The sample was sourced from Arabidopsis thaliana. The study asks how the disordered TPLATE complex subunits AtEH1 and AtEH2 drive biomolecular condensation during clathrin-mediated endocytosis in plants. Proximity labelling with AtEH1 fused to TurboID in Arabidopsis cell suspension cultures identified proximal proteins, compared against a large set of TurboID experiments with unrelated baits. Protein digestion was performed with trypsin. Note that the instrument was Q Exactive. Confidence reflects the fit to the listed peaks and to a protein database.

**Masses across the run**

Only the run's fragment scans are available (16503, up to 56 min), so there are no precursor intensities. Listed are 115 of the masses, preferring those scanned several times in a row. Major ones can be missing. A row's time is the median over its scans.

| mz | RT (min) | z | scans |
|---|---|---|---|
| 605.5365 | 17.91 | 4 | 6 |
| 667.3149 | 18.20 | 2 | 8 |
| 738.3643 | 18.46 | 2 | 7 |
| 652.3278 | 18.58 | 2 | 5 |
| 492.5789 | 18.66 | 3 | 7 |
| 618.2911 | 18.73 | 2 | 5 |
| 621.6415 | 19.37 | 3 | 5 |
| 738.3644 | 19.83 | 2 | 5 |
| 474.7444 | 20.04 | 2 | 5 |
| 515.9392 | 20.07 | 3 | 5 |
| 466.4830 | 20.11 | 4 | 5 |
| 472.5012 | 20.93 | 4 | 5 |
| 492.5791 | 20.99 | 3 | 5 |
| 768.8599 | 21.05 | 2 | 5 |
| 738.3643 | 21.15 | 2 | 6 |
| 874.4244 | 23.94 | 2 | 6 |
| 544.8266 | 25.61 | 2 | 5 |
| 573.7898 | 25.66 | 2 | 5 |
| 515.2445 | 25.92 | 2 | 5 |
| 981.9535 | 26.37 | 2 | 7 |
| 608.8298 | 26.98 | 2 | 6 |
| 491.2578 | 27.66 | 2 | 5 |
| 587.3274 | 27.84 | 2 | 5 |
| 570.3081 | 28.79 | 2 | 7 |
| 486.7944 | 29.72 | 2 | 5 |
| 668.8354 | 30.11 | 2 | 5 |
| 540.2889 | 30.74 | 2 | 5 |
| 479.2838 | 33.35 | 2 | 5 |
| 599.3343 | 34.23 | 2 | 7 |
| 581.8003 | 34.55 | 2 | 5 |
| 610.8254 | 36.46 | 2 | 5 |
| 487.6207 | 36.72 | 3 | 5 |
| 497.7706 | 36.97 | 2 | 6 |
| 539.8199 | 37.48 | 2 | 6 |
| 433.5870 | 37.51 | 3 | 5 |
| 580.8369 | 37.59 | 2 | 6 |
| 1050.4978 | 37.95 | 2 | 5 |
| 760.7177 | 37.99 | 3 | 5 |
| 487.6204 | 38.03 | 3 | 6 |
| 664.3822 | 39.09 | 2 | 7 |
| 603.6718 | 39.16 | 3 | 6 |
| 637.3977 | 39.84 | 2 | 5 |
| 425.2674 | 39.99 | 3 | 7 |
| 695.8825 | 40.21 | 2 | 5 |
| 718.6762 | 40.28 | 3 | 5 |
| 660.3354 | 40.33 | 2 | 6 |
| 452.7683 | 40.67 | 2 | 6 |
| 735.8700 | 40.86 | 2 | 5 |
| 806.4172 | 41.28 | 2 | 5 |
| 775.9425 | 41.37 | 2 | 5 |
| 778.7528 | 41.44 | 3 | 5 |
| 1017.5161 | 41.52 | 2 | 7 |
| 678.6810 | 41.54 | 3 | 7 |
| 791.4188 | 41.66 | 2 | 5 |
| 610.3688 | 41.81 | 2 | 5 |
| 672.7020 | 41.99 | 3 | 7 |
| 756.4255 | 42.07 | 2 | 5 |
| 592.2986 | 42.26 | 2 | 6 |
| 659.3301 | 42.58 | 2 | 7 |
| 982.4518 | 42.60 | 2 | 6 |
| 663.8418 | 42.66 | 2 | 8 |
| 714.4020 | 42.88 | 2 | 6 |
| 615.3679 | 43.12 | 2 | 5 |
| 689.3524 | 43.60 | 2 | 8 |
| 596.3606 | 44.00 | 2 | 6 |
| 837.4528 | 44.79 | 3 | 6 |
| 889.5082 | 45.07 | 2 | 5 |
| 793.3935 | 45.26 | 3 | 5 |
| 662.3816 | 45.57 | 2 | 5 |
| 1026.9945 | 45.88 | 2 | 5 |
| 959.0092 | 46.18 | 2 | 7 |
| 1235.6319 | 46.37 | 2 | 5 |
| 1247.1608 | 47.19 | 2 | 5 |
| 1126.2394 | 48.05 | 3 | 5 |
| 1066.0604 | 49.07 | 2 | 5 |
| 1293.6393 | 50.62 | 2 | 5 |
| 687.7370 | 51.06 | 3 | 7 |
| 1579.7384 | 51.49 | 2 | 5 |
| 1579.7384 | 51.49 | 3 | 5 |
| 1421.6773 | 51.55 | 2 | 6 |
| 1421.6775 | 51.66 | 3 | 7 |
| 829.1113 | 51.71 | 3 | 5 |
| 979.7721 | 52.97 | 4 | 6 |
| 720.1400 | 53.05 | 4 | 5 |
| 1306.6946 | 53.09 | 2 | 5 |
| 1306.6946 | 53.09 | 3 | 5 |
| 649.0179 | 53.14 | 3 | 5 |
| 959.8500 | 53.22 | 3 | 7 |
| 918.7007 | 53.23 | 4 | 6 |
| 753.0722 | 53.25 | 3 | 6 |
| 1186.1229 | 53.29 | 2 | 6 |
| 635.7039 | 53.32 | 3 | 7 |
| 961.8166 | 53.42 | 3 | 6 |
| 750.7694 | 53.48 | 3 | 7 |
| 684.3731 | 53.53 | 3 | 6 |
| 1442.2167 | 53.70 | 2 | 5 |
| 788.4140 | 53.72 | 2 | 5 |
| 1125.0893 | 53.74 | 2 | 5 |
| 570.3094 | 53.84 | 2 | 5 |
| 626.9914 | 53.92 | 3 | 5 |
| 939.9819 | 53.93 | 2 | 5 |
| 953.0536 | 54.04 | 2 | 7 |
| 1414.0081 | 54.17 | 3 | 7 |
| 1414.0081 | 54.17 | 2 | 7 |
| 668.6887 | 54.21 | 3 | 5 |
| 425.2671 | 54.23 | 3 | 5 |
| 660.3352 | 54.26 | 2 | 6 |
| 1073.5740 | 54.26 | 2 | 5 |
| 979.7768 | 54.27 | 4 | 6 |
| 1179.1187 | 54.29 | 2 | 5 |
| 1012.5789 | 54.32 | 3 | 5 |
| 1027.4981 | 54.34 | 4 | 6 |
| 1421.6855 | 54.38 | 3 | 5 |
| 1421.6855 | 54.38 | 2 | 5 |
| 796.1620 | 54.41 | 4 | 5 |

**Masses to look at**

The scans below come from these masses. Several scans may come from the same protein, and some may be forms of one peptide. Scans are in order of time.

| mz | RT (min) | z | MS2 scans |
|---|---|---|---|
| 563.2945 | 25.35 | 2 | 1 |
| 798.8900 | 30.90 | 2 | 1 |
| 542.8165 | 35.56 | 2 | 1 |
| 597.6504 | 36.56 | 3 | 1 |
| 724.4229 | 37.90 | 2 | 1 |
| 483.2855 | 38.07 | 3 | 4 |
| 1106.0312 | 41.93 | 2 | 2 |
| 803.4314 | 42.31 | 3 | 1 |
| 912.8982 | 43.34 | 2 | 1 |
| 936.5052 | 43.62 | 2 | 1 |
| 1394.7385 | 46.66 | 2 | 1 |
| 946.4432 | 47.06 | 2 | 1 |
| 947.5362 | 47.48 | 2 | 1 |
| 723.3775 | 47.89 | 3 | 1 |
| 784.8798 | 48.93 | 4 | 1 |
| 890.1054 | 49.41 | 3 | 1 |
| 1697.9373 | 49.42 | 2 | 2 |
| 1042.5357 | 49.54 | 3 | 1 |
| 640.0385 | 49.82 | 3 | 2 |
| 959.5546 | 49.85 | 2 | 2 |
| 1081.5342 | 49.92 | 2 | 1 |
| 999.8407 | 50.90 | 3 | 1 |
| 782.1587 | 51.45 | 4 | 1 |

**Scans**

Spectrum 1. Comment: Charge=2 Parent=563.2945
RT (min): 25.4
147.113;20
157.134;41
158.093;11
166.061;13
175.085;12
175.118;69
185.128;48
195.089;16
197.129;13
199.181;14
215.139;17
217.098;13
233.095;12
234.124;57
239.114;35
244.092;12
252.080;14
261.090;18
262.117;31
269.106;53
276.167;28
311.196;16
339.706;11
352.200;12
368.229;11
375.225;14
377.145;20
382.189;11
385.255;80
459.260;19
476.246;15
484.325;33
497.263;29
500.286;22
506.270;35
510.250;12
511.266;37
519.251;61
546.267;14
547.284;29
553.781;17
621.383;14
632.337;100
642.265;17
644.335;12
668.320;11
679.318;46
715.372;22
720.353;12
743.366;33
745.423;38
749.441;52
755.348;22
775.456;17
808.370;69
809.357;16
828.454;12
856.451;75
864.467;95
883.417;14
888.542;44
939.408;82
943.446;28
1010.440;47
Proposed peptide: NFDAGHVPLR
ID confidence: 99%
Alternative assignments: none
From: Methionine aminopeptidase 2B (MAP2B, Q56Y85)
Fragment annotation: 158.09 (y1-NH3), 175.12 (y1), 234.12 (a2), 244.09 (int(DAG)), 262.12 (b2), 311.20 (y5(2+)), 339.71 (y6(2+)), 368.23 (y3-NH3), 375.23 (y7(2+)), 377.15 (b3), 385.26 (y3), 484.33 (y4), 497.26 (y9-H2O(2+)), 506.27 (y9(2+)), 621.38 (y5), 642.27 (b6), 749.44 (y7), 864.47 (y8)
Another precursor seems to contribute: LKDGASQDQILNETR (3+, m/z 563.29): 276.17 (y2), 519.25 (y4), 632.34 (y5), 745.42 (y6), 943.45 (b9)

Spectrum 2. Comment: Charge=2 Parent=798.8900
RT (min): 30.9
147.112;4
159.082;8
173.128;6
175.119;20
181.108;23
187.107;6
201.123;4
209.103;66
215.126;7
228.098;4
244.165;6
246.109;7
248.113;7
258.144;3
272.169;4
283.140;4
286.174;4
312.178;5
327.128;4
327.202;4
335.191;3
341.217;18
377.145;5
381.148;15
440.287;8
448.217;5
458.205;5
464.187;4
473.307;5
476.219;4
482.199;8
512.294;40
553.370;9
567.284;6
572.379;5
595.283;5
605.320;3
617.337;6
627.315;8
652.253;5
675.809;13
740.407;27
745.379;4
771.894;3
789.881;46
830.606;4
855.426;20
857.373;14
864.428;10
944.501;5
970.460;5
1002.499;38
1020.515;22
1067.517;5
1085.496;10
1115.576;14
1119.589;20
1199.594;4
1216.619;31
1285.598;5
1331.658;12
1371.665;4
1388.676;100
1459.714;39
Proposed peptide: HAGDTLFDIDTVHR
ID confidence: 99%
Alternative assignments: none
From: BTB/POZ domain-containing protein At5g48800 (At5g48800, Q9FKB6)
Fragment annotation: 173.13 (int(TV-CO)), 175.12 (y1), 181.11 (a2), 201.12 (int(TV)), 209.10 (b2), 248.11 (b3-H2O), 312.18 (y2), 381.15 (b4), 464.19 (b5-H2O), 482.20 (b5), 512.29 (y4), 567.28 (a6), 595.28 (b6), 627.32 (y5), 740.41 (y6), 789.88 (precursor-H2O(2+)), 855.43 (y7), 857.37 (b8), 970.46 (b9), 1002.50 (y8), 1085.50 (b10), 1115.58 (y9), 1199.59 (y10-NH3), 1216.62 (y10), 1285.60 (b12), 1331.66 (y11), 1371.67 (y12-NH3), 1388.68 (y12), 1459.71 (y13)

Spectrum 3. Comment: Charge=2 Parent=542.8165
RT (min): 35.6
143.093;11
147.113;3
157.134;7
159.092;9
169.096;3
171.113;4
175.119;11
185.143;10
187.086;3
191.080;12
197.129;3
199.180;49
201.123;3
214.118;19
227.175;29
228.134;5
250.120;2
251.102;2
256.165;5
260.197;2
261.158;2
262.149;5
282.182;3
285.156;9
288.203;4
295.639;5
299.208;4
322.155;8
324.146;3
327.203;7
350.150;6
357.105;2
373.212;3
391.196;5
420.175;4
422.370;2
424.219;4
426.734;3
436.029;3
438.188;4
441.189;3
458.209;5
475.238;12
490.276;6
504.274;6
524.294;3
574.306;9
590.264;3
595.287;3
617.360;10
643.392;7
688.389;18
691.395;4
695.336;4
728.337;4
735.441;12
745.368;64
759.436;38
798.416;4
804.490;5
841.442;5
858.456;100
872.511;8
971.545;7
Proposed peptide: LLLGNVWNR
ID confidence: 99%
Alternative assignments: none
From: Small ribosomal subunit protein uS4m (RPS4, Q31708)
Fragment annotation: 159.09 (imm W), 171.11 (int(LG)), 175.12 (y1), 199.18 (a2), 227.18 (b2), 285.16 (int(LGN)), 458.21 (y3-NH3), 475.24 (y3), 574.31 (y4), 728.34 (y6-NH3), 745.37 (y6), 841.44 (y7-NH3), 858.46 (y7), 971.55 (y8)
Another precursor seems to contribute: AAAIAAILESR (2+, m/z 543.32): 214.12 (b3), 262.15 (y2), 327.20 (b4), 504.27 (y4), 617.36 (y5), 759.44 (y7)

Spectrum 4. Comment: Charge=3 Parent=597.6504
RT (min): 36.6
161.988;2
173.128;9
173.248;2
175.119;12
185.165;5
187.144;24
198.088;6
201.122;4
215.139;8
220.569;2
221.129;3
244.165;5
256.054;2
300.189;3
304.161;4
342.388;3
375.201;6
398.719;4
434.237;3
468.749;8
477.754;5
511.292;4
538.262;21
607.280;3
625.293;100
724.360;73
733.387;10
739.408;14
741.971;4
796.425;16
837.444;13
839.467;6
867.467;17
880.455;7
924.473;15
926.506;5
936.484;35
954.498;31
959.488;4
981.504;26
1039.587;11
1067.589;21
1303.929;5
Proposed peptide: GVRPESIGASLVSYAER
ID confidence: 99%
Alternative assignments: none
From: BTB/POZ domain-containing protein At5g48800 (At5g48800, Q9FKB6)
Fragment annotation: 173.13 (int(SI-CO)), 175.12 (y1), 201.12 (int(SI)), 300.19 (int(SLV)), 304.16 (y2), 375.20 (y3), 398.72 (b8(2+)), 434.24 (b9(2+)), 468.75 (b10-H2O(2+)), 477.75 (b10(2+)), 538.26 (y4), 607.28 (y5-H2O), 625.29 (y5), 724.36 (y6), 739.41 (b7), 796.43 (b8), 837.44 (y7), 839.47 (a9), 867.47 (b9), 924.47 (y8), 926.51 (a10), 936.48 (b10-H2O), 954.50 (b10), 1039.59 (a11), 1067.59 (b11)

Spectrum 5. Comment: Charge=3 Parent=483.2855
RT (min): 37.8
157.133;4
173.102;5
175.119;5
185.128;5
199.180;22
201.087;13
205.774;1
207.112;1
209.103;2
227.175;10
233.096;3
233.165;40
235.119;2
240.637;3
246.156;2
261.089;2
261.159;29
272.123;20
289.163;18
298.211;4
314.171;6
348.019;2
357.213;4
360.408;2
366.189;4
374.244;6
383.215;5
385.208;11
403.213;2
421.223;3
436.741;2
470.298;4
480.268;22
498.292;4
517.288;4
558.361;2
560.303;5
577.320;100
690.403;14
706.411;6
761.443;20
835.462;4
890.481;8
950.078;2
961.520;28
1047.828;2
Proposed peptide: FLLIAEALPPHAR
ID confidence: 99%
Alternative assignments: none
From: BTB/POZ domain-containing protein At5g48800 (At5g48800, Q9FKB6)
Fragment annotation: 157.13 (int(IA-CO)), 175.12 (y1), 185.13 (int(IA)), 199.18 (int(LL-CO)), 201.09 (int(AE)), 209.10 (int(HA)), 227.18 (int(LL)), 233.17 (a2), 235.12 (int(PH)), 240.64 (y4(2+)), 246.16 (y2), 261.16 (b2), 272.12 (int(AEA)), 289.16 (y5(2+)), 298.21 (int(LIA)), 314.17 (int(IAE)), 366.19 (y3-NH3), 374.24 (b3), 383.22 (y3), 385.21 (int(IAEA)), 436.74 (y8-H2O(2+)), 480.27 (y4), 558.36 (b5), 577.32 (y5), 690.40 (y6), 761.44 (y7), 890.48 (y8), 961.52 (y9)

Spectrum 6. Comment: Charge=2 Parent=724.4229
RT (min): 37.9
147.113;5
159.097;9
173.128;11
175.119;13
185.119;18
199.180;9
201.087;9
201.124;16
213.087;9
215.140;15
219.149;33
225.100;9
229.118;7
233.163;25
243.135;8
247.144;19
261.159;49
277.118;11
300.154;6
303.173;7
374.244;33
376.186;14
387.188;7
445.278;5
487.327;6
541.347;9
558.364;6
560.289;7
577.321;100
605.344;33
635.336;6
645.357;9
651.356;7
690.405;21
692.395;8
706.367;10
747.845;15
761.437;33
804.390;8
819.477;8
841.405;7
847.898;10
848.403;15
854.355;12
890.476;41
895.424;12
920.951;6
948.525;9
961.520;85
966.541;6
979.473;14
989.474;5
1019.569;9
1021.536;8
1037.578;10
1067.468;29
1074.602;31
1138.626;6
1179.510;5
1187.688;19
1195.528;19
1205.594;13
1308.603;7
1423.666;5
Same neutral mass as scan 5, at another charge and at about the same time. Recurring here: that scan's b3, b5, y1, y5, y6, y7, y8 and y9.
Proposed peptide: FLLIAEALPPHAR
ID confidence: 99%
Alternative assignments: none
From: BTB/POZ domain-containing protein At5g48800 (At5g48800, Q9FKB6)
Fragment annotation: 175.12 (y1), 201.09 (int(AE)), 233.16 (a2), 261.16 (b2), 374.24 (b3), 487.33 (b4), 558.36 (b5), 560.29 (y5-NH3), 577.32 (y5), 690.41 (y6), 761.44 (y7), 890.48 (y8), 961.52 (y9), 1074.60 (y10), 1187.69 (y11)
Another precursor seems to contribute: VFEVSLADLQGDEDNAYRK (3+, m/z 723.69): 147.11 (y1), 247.14 (b2), 376.19 (b3), 651.36 (y5), 895.42 (y7), 1067.47 (y9), 1195.53 (y10)

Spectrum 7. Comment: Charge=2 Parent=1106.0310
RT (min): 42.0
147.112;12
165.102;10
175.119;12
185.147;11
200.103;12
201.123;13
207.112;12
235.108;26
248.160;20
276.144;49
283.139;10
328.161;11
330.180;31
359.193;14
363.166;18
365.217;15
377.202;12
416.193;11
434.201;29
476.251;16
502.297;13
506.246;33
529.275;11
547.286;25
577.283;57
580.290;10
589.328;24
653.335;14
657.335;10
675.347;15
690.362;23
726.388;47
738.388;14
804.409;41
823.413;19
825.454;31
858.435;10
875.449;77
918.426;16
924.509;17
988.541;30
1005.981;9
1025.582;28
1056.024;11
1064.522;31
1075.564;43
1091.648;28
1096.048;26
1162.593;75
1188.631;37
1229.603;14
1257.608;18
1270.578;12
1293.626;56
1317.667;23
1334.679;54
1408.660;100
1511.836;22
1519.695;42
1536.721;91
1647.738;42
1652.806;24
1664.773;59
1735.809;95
Proposed peptide: ISFQAQQDMSSIANLAEETK
ID confidence: 99%
Alternative assignments: none
From: Probable ADP-ribosylation factor GTPase-activating protein AGD9 (AGD9, Q9FIQ0)
Fragment annotation: 147.11 (y1), 200.10 (int(QA)), 201.12 (b2), 207.11 (int(SF-CO)), 235.11 (int(SF)), 248.16 (y2), 328.16 (int(QAQ)), 330.18 (b3-H2O), 359.19 (y3-H2O), 363.17 (int(SFQ)), 377.20 (y3), 434.20 (int(SFQA)), 476.25 (b4), 506.25 (y4), 529.28 (b5-H2O), 547.29 (b5), 577.28 (y5), 657.34 (b6-H2O), 675.35 (b6), 690.36 (y6), 804.41 (y7), 875.45 (y8), 918.43 (b8), 988.54 (y9), 1005.98 (y18(2+)), 1075.56 (y10), 1162.59 (y11), 1293.63 (y12), 1408.66 (y13), 1519.70 (y14-NH3), 1536.72 (y14), 1647.74 (y15-NH3), 1664.77 (y15), 1735.81 (y16)

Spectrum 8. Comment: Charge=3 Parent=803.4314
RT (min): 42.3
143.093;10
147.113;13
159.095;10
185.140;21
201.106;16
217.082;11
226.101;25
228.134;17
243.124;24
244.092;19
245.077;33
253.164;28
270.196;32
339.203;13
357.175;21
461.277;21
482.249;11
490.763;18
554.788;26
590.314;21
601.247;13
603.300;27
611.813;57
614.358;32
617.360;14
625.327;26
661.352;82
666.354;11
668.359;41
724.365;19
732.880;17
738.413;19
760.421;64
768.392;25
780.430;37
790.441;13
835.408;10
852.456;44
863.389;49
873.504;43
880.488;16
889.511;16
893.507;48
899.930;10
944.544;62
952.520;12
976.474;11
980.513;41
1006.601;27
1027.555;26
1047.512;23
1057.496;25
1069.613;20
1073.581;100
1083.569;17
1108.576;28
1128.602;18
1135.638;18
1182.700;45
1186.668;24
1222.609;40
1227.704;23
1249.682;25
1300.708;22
Proposed peptide: LRPEELNQQNIEALVAESNLK
ID confidence: 99%
Alternative assignments: none
From: Double-strand break repair protein MRE11 (MRE11, Q9XGM2)
Fragment annotation: 147.11 (y1), 217.08 (int(ES)), 228.13 (int(LN)), 253.16 (b2-NH3), 270.20 (b2), 357.18 (int(ELN)), 461.28 (y4), 482.25 (b8-NH3(2+)), 490.76 (b8(2+)), 554.79 (b9(2+)), 590.31 (y5), 603.30 (b10-NH3(2+)), 611.81 (b10(2+)), 625.33 (b5), 661.35 (y6), 668.36 (b11(2+)), 724.37 (b12-NH3(2+)), 732.88 (b12(2+)), 738.41 (b6), 760.42 (y7), 768.39 (b13(2+)), 852.46 (b7), 873.50 (y8), 944.54 (y9), 952.52 (a8), 980.51 (b8), 1073.58 (y10), 1108.58 (b9), 1186.67 (y11), 1222.61 (b10), 1300.71 (y12)

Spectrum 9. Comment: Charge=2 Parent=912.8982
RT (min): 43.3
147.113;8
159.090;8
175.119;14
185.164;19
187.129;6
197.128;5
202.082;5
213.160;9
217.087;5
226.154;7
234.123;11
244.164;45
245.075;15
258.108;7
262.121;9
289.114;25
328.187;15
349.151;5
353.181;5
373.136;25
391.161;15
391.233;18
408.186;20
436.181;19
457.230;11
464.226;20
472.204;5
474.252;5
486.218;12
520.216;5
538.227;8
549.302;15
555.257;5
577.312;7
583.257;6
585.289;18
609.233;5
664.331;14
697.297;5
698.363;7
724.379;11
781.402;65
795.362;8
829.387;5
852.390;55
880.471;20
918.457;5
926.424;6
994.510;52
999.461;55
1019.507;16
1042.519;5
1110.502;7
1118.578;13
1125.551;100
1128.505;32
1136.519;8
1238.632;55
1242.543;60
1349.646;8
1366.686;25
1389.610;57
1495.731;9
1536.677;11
Proposed peptide: SSNFFNEFGMDSAFPK
ID confidence: 99%
Alternative assignments: none
From: Probable ADP-ribosylation factor GTPase-activating protein AGD9 (AGD9, Q9FIQ0)
Fragment annotation: 147.11 (y1), 226.15 (y2-H2O), 244.16 (y2), 289.11 (b3), 349.15 (int(SNF)), 391.16 (int(FNE)), 391.23 (y3), 408.19 (a4), 436.18 (b4), 538.23 (int(FFNE)), 549.30 (y5), 555.26 (a5), 583.26 (b5), 664.33 (y6), 697.30 (b6), 795.36 (y7), 852.39 (y8), 999.46 (y9), 1110.50 (y10-H2O), 1128.51 (y10), 1242.54 (y11), 1389.61 (y12), 1536.68 (y13)
Another precursor seems to contribute: LVDEQIMNVGFISMAR (2+, m/z 911.96): 175.12 (y1), 213.16 (b2), 328.19 (b3), 457.23 (b4), 464.23 (y4), 577.31 (y5), 585.29 (b5), 724.38 (y6), 781.40 (y7), 880.47 (y8), 994.51 (y9), 1042.52 (b9), 1125.55 (y10), 1238.63 (y11), 1366.69 (y12), 1495.73 (y13)

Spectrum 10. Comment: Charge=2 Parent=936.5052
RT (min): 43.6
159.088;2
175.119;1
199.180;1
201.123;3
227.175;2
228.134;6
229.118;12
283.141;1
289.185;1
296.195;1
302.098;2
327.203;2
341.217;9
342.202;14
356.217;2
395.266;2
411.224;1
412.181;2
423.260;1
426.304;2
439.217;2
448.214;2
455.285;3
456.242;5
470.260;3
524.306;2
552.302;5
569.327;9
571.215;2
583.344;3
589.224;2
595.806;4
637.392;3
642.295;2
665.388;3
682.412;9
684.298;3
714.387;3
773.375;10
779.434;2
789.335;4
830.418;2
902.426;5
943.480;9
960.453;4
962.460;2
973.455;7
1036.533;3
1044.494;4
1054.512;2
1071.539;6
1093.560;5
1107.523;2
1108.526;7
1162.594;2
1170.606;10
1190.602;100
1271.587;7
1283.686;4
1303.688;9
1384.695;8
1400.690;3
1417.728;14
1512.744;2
Proposed peptide: VELLNLPGGAETFELAAK
ID confidence: 99%
Alternative assignments: none
From: BTB/POZ domain-containing protein At5g48800 (At5g48800, Q9FKB6)
Fragment annotation: 199.18 (int(LL-CO)), 201.12 (a2), 227.18 (int(LL)), 228.13 (int(LN)), 229.12 (b2), 283.14 (int(PGGA)), 289.19 (y3), 341.22 (int(LLN)), 342.20 (b3), 356.22 (int(ELL)), 412.18 (int(PGGAE)), 455.29 (b4), 470.26 (int(ELLN)), 552.30 (b5-NH3), 569.33 (b5), 595.81 (y12(2+)), 665.39 (b6-NH3), 682.41 (b6), 779.43 (y7), 1036.53 (y10), 1093.56 (y11), 1190.60 (y12), 1303.69 (y13), 1400.69 (y14-NH3), 1417.73 (y14)

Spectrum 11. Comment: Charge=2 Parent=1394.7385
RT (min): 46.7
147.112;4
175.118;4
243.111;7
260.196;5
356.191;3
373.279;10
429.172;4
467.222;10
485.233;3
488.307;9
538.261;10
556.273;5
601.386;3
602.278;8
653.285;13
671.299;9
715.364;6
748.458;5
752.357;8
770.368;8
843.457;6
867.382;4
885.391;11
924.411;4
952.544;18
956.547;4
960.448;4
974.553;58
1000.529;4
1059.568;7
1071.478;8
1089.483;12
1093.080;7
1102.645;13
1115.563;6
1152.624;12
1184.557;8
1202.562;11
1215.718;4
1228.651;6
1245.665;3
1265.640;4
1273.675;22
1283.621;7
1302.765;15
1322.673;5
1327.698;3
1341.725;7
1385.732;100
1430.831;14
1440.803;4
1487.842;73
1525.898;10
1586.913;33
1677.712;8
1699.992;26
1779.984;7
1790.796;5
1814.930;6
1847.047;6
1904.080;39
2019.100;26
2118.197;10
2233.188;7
Proposed peptide: ELGGQADVDGFLVGGASLKPEFIDIIK
ID confidence: 99%
Alternative assignments: none
From: Triosephosphate isomerase, cytosolic (CTIMC, P48491)
Fragment annotation: 147.11 (y1), 260.20 (y2), 356.19 (int(LGGQ)), 373.28 (y3), 467.22 (b5-H2O), 485.23 (b5), 488.31 (y4), 538.26 (b6-H2O), 556.27 (b6), 601.39 (y5), 602.28 (int(PEFID)), 653.29 (b7-H2O), 671.30 (b7), 715.36 (int(PEFIDI)), 748.46 (y6), 752.36 (b8-H2O), 770.37 (b8), 867.38 (b9-H2O), 885.39 (b9), 924.41 (b10-H2O), 952.54 (y18(2+)), 956.55 (y8-H2O), 974.55 (y8), 1071.48 (b11-H2O), 1089.48 (b11), 1102.65 (y9), 1152.62 (y22(2+)), 1184.56 (b12-H2O), 1202.56 (b12), 1215.72 (y10), 1273.68 (y25(2+)), 1283.62 (b13-H2O), 1302.77 (y11), 1385.73 (precursor-H2O(2+)), 1430.83 (y13), 1487.84 (y14), 1586.91 (y15), 1699.99 (y16), 1814.93 (b19), 1847.05 (y17), 1904.08 (y18), 2019.10 (y19), 2118.20 (y20), 2233.19 (y21)

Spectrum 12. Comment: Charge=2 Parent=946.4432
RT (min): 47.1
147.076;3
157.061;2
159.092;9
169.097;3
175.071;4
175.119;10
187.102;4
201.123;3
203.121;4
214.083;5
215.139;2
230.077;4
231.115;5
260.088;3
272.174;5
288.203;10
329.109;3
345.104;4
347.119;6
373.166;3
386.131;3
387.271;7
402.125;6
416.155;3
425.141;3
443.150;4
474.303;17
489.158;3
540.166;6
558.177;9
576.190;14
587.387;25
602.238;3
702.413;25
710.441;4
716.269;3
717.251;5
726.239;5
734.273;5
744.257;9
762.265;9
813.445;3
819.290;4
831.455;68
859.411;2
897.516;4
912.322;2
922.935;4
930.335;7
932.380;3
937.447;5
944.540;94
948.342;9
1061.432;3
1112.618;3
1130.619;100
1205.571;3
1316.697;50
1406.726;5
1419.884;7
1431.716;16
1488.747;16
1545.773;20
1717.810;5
Proposed peptide: SSGDGGDWWIEDLSVLR
ID confidence: 99%
Alternative assignments: none
From: BTB/POZ domain-containing protein At5g48800 (At5g48800, Q9FKB6)
Fragment annotation: 147.08 (a2), 157.06 (b2-H2O), 159.09 (imm W), 175.07 (b2), 175.12 (y1), 201.12 (int(LS)), 214.08 (b3-H2O), 230.08 (int(GDG)), 260.09 (int(SGD)), 288.20 (y2), 329.11 (b4-H2O), 345.10 (int(DGGD)), 347.12 (b4), 373.17 (int(WW)), 386.13 (b5-H2O), 387.27 (y3), 416.16 (int(GGDW)), 443.15 (b6-H2O), 474.30 (y4), 558.18 (b7-H2O), 576.19 (b7), 587.39 (y5), 702.41 (y6), 734.27 (a8), 744.26 (b8-H2O), 762.27 (b8), 813.45 (y7-H2O), 831.46 (y7), 859.41 (y15(2+)), 930.34 (b9-H2O), 937.45 (precursor-H2O(2+)), 944.54 (y8), 948.34 (b9), 1061.43 (b10), 1112.62 (y9-H2O), 1130.62 (y9), 1316.70 (y10), 1431.72 (y11), 1488.75 (y12), 1545.77 (y13), 1717.81 (y15)

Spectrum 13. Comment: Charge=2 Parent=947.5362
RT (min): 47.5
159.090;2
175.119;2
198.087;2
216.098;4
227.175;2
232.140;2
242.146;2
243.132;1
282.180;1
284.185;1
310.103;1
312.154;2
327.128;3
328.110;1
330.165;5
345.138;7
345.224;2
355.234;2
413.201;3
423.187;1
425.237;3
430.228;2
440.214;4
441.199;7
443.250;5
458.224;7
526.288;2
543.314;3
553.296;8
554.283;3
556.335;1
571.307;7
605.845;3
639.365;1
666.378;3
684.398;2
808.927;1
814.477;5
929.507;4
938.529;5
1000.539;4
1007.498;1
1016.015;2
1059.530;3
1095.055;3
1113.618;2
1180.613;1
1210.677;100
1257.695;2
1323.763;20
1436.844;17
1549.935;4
Proposed peptide: QSEILLPLADELNIIGR
ID confidence: 99%
Alternative assignments: none
From: BTB/POZ domain-containing protein At5g48800 (At5g48800, Q9FKB6)
Fragment annotation: 175.12 (y1), 198.09 (b2-H2O), 216.10 (b2), 227.18 (int(IL)), 232.14 (y2), 243.13 (int(EI)), 282.18 (int(PLA)), 312.15 (int(SEI-H2O)), 327.13 (b3-H2O), 328.11 (b3-NH3), 330.17 (int(SEI)), 345.14 (b3), 345.22 (y3), 430.23 (a4), 440.21 (b4-H2O), 441.20 (b4-NH3), 443.25 (int(SEIL)), 458.22 (b4), 543.31 (a5), 553.30 (b5-H2O), 554.28 (b5-NH3), 571.31 (b5), 605.85 (y11(2+)), 666.38 (b6-H2O), 684.40 (b6), 814.48 (y7), 929.51 (y8), 938.53 (precursor-H2O(2+)), 1000.54 (y9), 1113.62 (y10), 1210.68 (y11), 1323.76 (y12), 1436.84 (y13), 1549.94 (y14)

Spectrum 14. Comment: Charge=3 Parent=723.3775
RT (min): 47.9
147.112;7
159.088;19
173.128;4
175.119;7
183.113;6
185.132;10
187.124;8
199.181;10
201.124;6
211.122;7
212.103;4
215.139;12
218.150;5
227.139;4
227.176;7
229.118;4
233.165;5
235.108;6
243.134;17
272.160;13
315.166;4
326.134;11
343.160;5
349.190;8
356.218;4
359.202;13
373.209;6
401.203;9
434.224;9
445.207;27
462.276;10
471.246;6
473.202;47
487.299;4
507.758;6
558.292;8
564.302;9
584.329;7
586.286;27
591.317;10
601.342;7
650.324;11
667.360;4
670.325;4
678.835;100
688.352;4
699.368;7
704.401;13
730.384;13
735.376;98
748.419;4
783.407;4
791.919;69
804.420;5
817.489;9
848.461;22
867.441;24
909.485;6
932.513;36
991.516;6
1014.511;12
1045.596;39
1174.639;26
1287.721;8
Proposed peptide: [Gln->pyro-Glu]-QVDFLLLGGDLFHENKPSR
ID confidence: 99%
Alternative assignments: none
From: Double-strand break repair protein MRE11 (MRE11, Q9XGM2)
Fragment annotation: 175.12 (y1), 183.11 (a2), 199.18 (int(LL-CO)), 201.12 (int(DL-CO)), 227.18 (int(LL)), 229.12 (int(DL)), 326.13 (b3), 343.16 (int(LGGD)), 359.20 (y3), 434.22 (y7(2+)), 445.21 (a4), 473.20 (b4), 487.30 (y4), 507.76 (y8(2+)), 558.29 (a5), 564.30 (y9(2+)), 586.29 (b5), 601.34 (y5), 650.32 (y11(2+)), 670.33 (y12-NH3(2+)), 678.84 (y12(2+)), 699.37 (b6), 730.38 (y6), 735.38 (y13(2+)), 783.41 (y14-NH3(2+)), 791.92 (y14(2+)), 848.46 (y15(2+)), 867.44 (y7), 1014.51 (y8)

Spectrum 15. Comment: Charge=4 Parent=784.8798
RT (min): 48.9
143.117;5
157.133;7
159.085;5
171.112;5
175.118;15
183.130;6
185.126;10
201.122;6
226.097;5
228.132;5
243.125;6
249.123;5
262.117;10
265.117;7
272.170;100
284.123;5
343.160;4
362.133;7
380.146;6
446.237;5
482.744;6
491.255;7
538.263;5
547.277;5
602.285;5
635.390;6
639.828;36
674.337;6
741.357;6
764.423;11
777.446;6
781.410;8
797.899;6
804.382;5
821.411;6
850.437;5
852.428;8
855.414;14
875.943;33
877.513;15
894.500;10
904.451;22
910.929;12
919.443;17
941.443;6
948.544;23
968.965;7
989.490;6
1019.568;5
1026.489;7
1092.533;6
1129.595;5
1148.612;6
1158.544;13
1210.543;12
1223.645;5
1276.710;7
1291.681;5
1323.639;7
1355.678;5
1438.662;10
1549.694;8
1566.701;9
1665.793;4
Proposed peptide: LAFNLDFYTDVQDLSYLEHHLSQDPR
ID confidence: 99%
Alternative assignments: none
From: GPN-loop GTPase QQT1 (QQT1, Q56XY2)
Fragment annotation: 157.13 (a2), 175.12 (y1), 185.13 (b2), 249.12 (y4-H2O(2+)), 272.17 (y2), 343.16 (int(NLD)), 362.13 (int(YTD-H2O)), 380.15 (int(YTD)), 446.24 (b4), 602.29 (y5), 741.36 (y12(2+)), 797.90 (y13(2+)), 804.38 (b7-NH3), 821.41 (b7), 852.43 (y7), 855.41 (y14(2+)), 910.93 (y15-NH3(2+)), 919.44 (y15(2+)), 968.97 (y16(2+)), 989.49 (y8), 1026.49 (y17(2+)), 1158.54 (y19(2+))

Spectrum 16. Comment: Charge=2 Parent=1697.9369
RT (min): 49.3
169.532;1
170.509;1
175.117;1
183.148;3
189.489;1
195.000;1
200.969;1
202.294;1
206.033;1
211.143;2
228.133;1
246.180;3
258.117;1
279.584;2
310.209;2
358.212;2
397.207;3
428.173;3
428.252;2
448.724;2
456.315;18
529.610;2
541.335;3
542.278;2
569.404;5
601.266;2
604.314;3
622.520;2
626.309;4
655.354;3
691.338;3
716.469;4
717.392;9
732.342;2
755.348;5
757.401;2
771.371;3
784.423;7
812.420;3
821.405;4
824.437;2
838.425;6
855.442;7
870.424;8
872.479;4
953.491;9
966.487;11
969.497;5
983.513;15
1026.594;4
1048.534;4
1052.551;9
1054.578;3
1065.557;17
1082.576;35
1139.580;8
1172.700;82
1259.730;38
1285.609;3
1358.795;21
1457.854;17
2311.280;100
Proposed peptide: IVNTLNEAQVPSQDVVEVVVSPPYVFLPLVK as its M+2 isotope
ID confidence: 90%
Alternative assignments: none
From: Triosephosphate isomerase, cytosolic (CTIMC, P48491)
Fragment annotation: 183.15 (int(LP-CO)), 211.14 (int(LP)), 228.13 (int(LN)), 246.18 (y2), 310.21 (int(PLV)), 358.21 (int(FLP)), 428.17 (int(PSQD)), 428.25 (b4), 456.32 (y4), 541.34 (b5), 569.40 (y5), 604.31 (int(PPYVF)), 626.31 (int(PSQDVV)), 716.47 (y6), 717.39 (int(PPYVFL)), 784.42 (b7), 838.43 (b8-NH3), 855.44 (b8), 966.49 (b9-NH3), 983.51 (b9), 1054.58 (a10), 1065.56 (b10-NH3), 1082.58 (b10), 1172.70 (y10), 1259.73 (y11), 1358.80 (y12), 1457.85 (y13), 2311.28 (y21)

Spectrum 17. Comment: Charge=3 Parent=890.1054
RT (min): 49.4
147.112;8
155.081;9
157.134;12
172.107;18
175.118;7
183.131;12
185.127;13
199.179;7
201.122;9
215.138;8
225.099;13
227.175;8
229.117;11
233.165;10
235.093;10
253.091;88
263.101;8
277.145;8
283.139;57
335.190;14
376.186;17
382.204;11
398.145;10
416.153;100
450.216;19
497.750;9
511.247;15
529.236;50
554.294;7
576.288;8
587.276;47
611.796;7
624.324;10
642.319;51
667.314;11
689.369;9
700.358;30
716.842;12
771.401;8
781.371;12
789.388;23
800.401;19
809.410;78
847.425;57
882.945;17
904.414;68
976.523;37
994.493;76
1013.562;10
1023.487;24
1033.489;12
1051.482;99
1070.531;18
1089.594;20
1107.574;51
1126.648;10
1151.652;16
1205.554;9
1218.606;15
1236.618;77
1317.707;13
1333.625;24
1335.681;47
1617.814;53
Proposed peptide: DHYILFDFPGQVELFFIHDSTK
ID confidence: 99%
Alternative assignments: none
From: GPN-loop GTPase QQT1 (QQT1, Q56XY2)
Fragment annotation: 147.11 (y1), 155.08 (int(PG)), 199.18 (int(IL-CO)), 201.12 (int(VE-CO)), 225.10 (a2), 227.18 (int(IL)), 229.12 (int(VE)), 253.09 (b2), 263.10 (int(FD)), 283.14 (int(PGQ)), 335.19 (y3), 376.19 (int(LFD)), 382.20 (int(PGQV)), 398.15 (b3-H2O), 416.15 (b3), 450.22 (y4), 497.75 (y8(2+)), 511.25 (int(PGQVE)), 529.24 (b4), 554.29 (y9(2+)), 587.28 (y5), 642.32 (b5), 667.31 (b11(2+)), 700.36 (y6), 716.84 (b12(2+)), 781.37 (b13(2+)), 789.39 (b6), 800.40 (y14-H2O(2+)), 809.41 (y14(2+)), 847.43 (y7), 882.95 (y15(2+)), 904.41 (b7), 994.49 (y8), 1023.49 (a8), 1051.48 (b8), 1070.53 (y18(2+)), 1107.57 (y9), 1205.55 (b10), 1218.61 (y10-H2O), 1236.62 (y10), 1335.68 (y11), 1617.81 (y14)

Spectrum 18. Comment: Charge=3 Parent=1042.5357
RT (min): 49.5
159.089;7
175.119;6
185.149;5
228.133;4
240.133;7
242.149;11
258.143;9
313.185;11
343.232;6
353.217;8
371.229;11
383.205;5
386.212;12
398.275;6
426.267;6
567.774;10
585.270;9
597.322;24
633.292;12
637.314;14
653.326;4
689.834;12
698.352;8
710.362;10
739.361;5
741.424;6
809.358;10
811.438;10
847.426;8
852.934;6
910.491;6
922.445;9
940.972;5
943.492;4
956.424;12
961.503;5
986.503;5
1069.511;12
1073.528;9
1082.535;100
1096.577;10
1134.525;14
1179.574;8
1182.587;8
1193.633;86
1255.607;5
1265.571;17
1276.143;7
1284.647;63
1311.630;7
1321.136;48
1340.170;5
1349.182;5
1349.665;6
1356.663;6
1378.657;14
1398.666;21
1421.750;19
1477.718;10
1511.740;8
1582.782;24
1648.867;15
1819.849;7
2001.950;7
Proposed peptide: KGGAFTGEVSAEMLVNLDIPWVILGHSER
ID confidence: 90%
Alternative assignments: none
From: Triosephosphate isomerase, cytosolic (CTIMC, P48491)
Fragment annotation: 159.09 (imm W), 175.12 (y1), 240.13 (int(VSA-H2O)), 258.14 (int(VSA)), 383.21 (int(PWV)), 567.77 (b12(2+)), 585.27 (y5), 597.32 (y10(2+)), 633.29 (b13(2+)), 689.83 (b14(2+)), 698.35 (y6), 739.36 (b15(2+)), 811.44 (y7), 847.43 (b9), 852.93 (b17(2+)), 910.49 (y8), 1096.58 (y9), 1134.53 (b12), 1193.63 (y10), 1265.57 (b13), 1378.66 (b14), 1421.75 (y12), 1477.72 (b15), 1648.87 (y14)

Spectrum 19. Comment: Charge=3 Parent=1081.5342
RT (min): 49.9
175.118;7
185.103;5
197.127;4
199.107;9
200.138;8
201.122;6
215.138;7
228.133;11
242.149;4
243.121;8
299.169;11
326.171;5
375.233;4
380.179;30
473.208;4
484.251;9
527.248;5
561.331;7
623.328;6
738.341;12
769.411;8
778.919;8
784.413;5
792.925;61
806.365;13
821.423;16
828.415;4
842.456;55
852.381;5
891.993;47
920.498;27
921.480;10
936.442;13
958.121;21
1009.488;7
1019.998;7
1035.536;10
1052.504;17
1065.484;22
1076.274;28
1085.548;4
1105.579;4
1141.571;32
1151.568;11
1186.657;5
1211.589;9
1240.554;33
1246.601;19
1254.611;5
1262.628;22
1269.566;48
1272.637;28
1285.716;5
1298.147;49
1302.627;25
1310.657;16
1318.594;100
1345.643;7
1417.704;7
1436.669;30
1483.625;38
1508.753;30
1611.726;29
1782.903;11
Proposed peptide: unassigned

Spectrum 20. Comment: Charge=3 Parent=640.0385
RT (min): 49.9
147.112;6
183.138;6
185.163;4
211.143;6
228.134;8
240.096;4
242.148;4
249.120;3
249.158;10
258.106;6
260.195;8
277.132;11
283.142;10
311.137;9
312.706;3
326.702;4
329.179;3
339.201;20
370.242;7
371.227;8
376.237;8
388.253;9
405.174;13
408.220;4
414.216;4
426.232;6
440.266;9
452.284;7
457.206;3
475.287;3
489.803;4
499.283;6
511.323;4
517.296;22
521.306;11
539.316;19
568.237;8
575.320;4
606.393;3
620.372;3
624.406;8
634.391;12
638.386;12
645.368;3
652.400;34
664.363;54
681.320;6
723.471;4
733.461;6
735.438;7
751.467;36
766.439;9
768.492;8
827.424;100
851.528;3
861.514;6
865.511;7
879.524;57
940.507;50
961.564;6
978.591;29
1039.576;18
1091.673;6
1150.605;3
Proposed peptide: LPLQSIVQVLYFEQLK
ID confidence: 95%
Alternative assignments: none
From: BTB/POZ domain-containing protein At5g48800 (At5g48800, Q9FKB6)
Fragment annotation: 147.11 (y1), 211.14 (b2), 228.13 (int(VQ)), 240.10 (int(EQ-H2O)), 242.15 (int(LQ)), 258.11 (int(EQ)), 260.20 (y2), 283.14 (int(YF-CO)), 311.14 (int(YF)), 329.18 (int(LQS)), 339.20 (int(PLQ)), 370.24 (y3-H2O), 371.23 (y3-NH3), 388.25 (y3), 405.17 (int(FEQ)), 414.22 (y6(2+)), 426.23 (int(PLQS)), 452.28 (b4), 499.28 (y4-H2O), 511.32 (a5), 517.30 (y4), 521.31 (b5-H2O), 539.32 (b5), 568.24 (int(YFEQ)), 575.32 (y9-H2O(2+)), 624.41 (a6), 634.39 (b6-H2O), 638.39 (int(PLQSIV)), 652.40 (b6), 664.36 (y5), 723.47 (a7), 733.46 (b7-H2O), 751.47 (b7), 827.42 (y6), 851.53 (a8), 861.51 (b8-H2O), 879.52 (b8), 940.51 (y7), 961.56 (b9-NH3), 978.59 (b9), 1039.58 (y8), 1091.67 (b10), 1150.61 (y9-NH3)

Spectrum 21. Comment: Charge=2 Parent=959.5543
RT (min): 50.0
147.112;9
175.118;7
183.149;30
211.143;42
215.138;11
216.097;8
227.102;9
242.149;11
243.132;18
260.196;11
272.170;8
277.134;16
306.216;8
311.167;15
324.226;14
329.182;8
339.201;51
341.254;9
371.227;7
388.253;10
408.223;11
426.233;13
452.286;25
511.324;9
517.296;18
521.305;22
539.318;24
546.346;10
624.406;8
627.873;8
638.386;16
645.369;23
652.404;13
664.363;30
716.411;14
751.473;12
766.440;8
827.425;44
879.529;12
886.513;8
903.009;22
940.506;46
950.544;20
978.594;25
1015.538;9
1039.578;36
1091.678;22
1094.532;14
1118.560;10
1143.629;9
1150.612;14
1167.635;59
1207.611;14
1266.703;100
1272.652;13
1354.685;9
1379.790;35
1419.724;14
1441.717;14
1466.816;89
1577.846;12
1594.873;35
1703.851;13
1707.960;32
Same neutral mass as scan 20, at another charge and at about the same time. Recurring here: scan 20's y1, y2, y3, y4, y5, y6, y7 and y8.
Proposed peptide: LPLQSIVQVLYFEQLK
ID confidence: 99%
Alternative assignments: none
From: BTB/POZ domain-containing protein At5g48800 (At5g48800, Q9FKB6)
Fragment annotation: 147.11 (y1), 183.15 (a2), 211.14 (b2), 216.10 (int(QS)), 242.15 (int(LQ)), 260.20 (y2), 306.22 (b3-H2O), 324.23 (b3), 329.18 (int(LQS)), 339.20 (int(PLQ)), 371.23 (y3-NH3), 388.25 (y3), 426.23 (int(PLQS)), 452.29 (b4), 511.32 (a5), 517.30 (y4), 521.31 (b5-H2O), 539.32 (b5), 624.41 (a6), 638.39 (int(PLQSIV)), 652.40 (b6), 664.36 (y5), 751.47 (b7), 827.43 (y6), 879.53 (b8), 903.01 (y15(2+)), 940.51 (y7), 950.54 (precursor-H2O(2+)), 978.59 (b9), 1039.58 (y8), 1091.68 (b10), 1150.61 (y9-NH3), 1167.64 (y9), 1266.70 (y10), 1379.79 (y11), 1466.82 (y12), 1577.85 (y13-NH3), 1594.87 (y13), 1707.96 (y14)

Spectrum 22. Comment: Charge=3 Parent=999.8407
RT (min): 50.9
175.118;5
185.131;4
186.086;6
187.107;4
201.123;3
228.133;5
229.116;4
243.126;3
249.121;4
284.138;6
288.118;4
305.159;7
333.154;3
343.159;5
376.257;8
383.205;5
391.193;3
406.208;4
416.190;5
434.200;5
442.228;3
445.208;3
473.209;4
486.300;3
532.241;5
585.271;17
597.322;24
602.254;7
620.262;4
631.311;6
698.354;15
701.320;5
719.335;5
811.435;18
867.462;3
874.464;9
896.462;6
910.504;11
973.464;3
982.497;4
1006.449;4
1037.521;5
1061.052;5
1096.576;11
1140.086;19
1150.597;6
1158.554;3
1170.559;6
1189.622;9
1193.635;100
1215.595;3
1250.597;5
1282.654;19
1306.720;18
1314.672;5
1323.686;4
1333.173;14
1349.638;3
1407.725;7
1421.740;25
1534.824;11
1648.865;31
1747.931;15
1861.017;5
Relative to scan 18, the neutral mass is about 128.08 Da lighter. Recurring here: that scan's y6, y7, y8, y9, y10, y10(2+), y12 and y14. Shifted by that mass: that scan's b9 to 719.34 (b8 here), b12 to 1006.45 (b11 here), b15 to 1349.64 (b14 here).
Proposed peptide: GGAFTGEVSAEMLVNLDIPWVILGHSER
ID confidence: 99%
Alternative assignments: none
From: Triosephosphate isomerase, cytosolic (CTIMC, P48491)
Fragment annotation: 175.12 (y1), 186.09 (b3), 187.11 (int(VS)), 201.12 (int(EV-CO)), 228.13 (int(NL)), 229.12 (int(EV)), 249.12 (int(FT)), 284.14 (y5-H2O(2+)), 288.12 (int(TGE)), 305.16 (a4), 333.15 (b4), 343.16 (int(NLD)), 383.21 (int(PWV)), 391.19 (y3), 406.21 (a5), 416.19 (b5-H2O), 434.20 (b5), 442.23 (int(VNLD)), 445.21 (int(AEML)), 473.21 (b6-H2O), 585.27 (y5), 597.32 (y10(2+)), 602.25 (b7-H2O), 620.26 (b7), 698.35 (y6), 701.32 (b8-H2O), 719.34 (b8), 811.44 (y7), 874.46 (y15(2+)), 910.50 (y8), 1006.45 (b11), 1061.05 (y18(2+)), 1096.58 (y9), 1140.09 (y20(2+)), 1189.62 (y21(2+)), 1193.64 (y10), 1282.65 (y23(2+)), 1306.72 (y11), 1333.17 (y24(2+)), 1349.64 (b14), 1421.74 (y12), 1534.82 (y13), 1648.87 (y14), 1747.93 (y15), 1861.02 (y16)

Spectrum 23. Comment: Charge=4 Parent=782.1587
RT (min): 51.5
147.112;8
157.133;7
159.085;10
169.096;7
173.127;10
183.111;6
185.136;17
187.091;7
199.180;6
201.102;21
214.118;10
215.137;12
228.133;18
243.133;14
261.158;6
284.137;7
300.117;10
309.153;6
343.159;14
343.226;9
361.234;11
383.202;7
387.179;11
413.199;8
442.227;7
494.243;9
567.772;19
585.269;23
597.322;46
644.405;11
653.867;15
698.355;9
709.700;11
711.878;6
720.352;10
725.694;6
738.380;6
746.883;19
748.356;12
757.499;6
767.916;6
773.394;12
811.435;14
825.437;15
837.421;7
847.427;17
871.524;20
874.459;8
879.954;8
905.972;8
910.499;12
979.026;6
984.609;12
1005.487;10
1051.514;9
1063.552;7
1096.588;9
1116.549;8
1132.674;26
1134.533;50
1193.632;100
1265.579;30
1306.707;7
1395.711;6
The same neutral mass as scan 18, at another charge, but 2 min later. The peaks in common include that scan's b13, y5, y6, y7, y8, y9, y10 and y10(2+).
Proposed peptide: KGGAFTGEVSAEMLVNLDIPWVILGHSER
ID confidence: 90%
Alternative assignments: none
From: Triosephosphate isomerase, cytosolic (CTIMC, P48491)
Fragment annotation: 169.10 (b2-NH3), 187.09 (y3-H2O(2+)), 214.12 (int(VN)), 228.13 (int(NL)), 284.14 (y5-H2O(2+)), 343.16 (int(NLD)), 383.20 (int(PWV)), 442.23 (int(VNLD)), 494.24 (b11-H2O(2+)), 567.77 (b12(2+)), 585.27 (y5), 597.32 (y10(2+)), 653.87 (y11(2+)), 698.36 (y6), 748.36 (b8), 767.92 (y13(2+)), 811.44 (y7), 847.43 (b9), 874.46 (y15(2+)), 910.50 (y8), 1005.49 (b11), 1096.59 (y9), 1134.53 (b12), 1193.63 (y10), 1265.58 (b13), 1306.71 (y11)

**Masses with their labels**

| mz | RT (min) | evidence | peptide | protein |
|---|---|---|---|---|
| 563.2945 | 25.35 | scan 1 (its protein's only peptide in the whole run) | NFDAGHVPLR | MAP2B (rests on one peptide) |
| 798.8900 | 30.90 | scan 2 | HAGDTLFDIDTVHR | At5g48800 |
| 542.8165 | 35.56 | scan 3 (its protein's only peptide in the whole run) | LLLGNVWNR | RPS4 (rests on one peptide) |
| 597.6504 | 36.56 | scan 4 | GVRPESIGASLVSYAER | At5g48800 |
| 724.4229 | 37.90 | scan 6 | FLLIAEALPPHAR | At5g48800 |
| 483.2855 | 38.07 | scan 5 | FLLIAEALPPHAR | At5g48800 |
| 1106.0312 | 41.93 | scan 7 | ISFQAQQDMSSIANLAEETK | AGD9 |
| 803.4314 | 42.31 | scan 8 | LRPEELNQQNIEALVAESNLK | MRE11 |
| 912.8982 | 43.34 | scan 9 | SSNFFNEFGMDSAFPK | AGD9 |
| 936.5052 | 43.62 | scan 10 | VELLNLPGGAETFELAAK | At5g48800 |
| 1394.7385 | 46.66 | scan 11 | ELGGQADVDGFLVGGASLKPEFIDIIK | CTIMC |
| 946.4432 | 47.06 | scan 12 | SSGDGGDWWIEDLSVLR | At5g48800 |
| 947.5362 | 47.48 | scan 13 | QSEILLPLADELNIIGR | At5g48800 |
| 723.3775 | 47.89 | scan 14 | [Gln->pyro-Glu]-QVDFLLLGGDLFHENKPSR | MRE11 |
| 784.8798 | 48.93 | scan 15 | LAFNLDFYTDVQDLSYLEHHLSQDPR | QQT1 |
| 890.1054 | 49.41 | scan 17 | DHYILFDFPGQVELFFIHDSTK | QQT1 |
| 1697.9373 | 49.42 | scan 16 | IVNTLNEAQVPSQDVVEVVVSPPYVFLPLVK as its M+2 isotope | CTIMC |
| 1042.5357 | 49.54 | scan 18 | KGGAFTGEVSAEMLVNLDIPWVILGHSER | CTIMC |
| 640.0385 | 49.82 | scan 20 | LPLQSIVQVLYFEQLK | At5g48800 |
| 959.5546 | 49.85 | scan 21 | LPLQSIVQVLYFEQLK | At5g48800 |
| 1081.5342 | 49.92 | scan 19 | unknown | - |
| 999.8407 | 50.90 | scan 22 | GGAFTGEVSAEMLVNLDIPWVILGHSER | CTIMC |
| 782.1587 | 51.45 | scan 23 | KGGAFTGEVSAEMLVNLDIPWVILGHSER | CTIMC |

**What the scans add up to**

- Scans 2, 4, 5, 6, 10, 12, 13, 20 and 21: 7 peptides of BTB/POZ domain-containing protein At5g48800 (At5g48800, Q9FKB6). These scans cover residues 83-100, 160-176, 213-229, 244-260, 335-348, 406-418 and 469-484 of its 614 residues.
- Scans 7 and 9: 2 peptides of Probable ADP-ribosylation factor GTPase-activating protein AGD9 (AGD9, Q9FIQ0). These scans cover residues 266-281 and 364-383 of its 402 residues.
- Scans 8 and 14: 2 peptides of Double-strand break repair protein MRE11 (MRE11, Q9XGM2). These scans cover residues 48-66 and 416-436 of its 720 residues.
- Scans 11, 16, 18, 22 and 23: 4 peptides of Triosephosphate isomerase, cytosolic (CTIMC, P48491). These scans cover residues 23-53, 71-99 and 220-246 of its 254 residues.
- Scans 15 and 17: 2 peptides of GPN-loop GTPase QQT1 (QQT1, Q56XY2). These scans cover residues 98-119 and 184-209 of its 298 residues.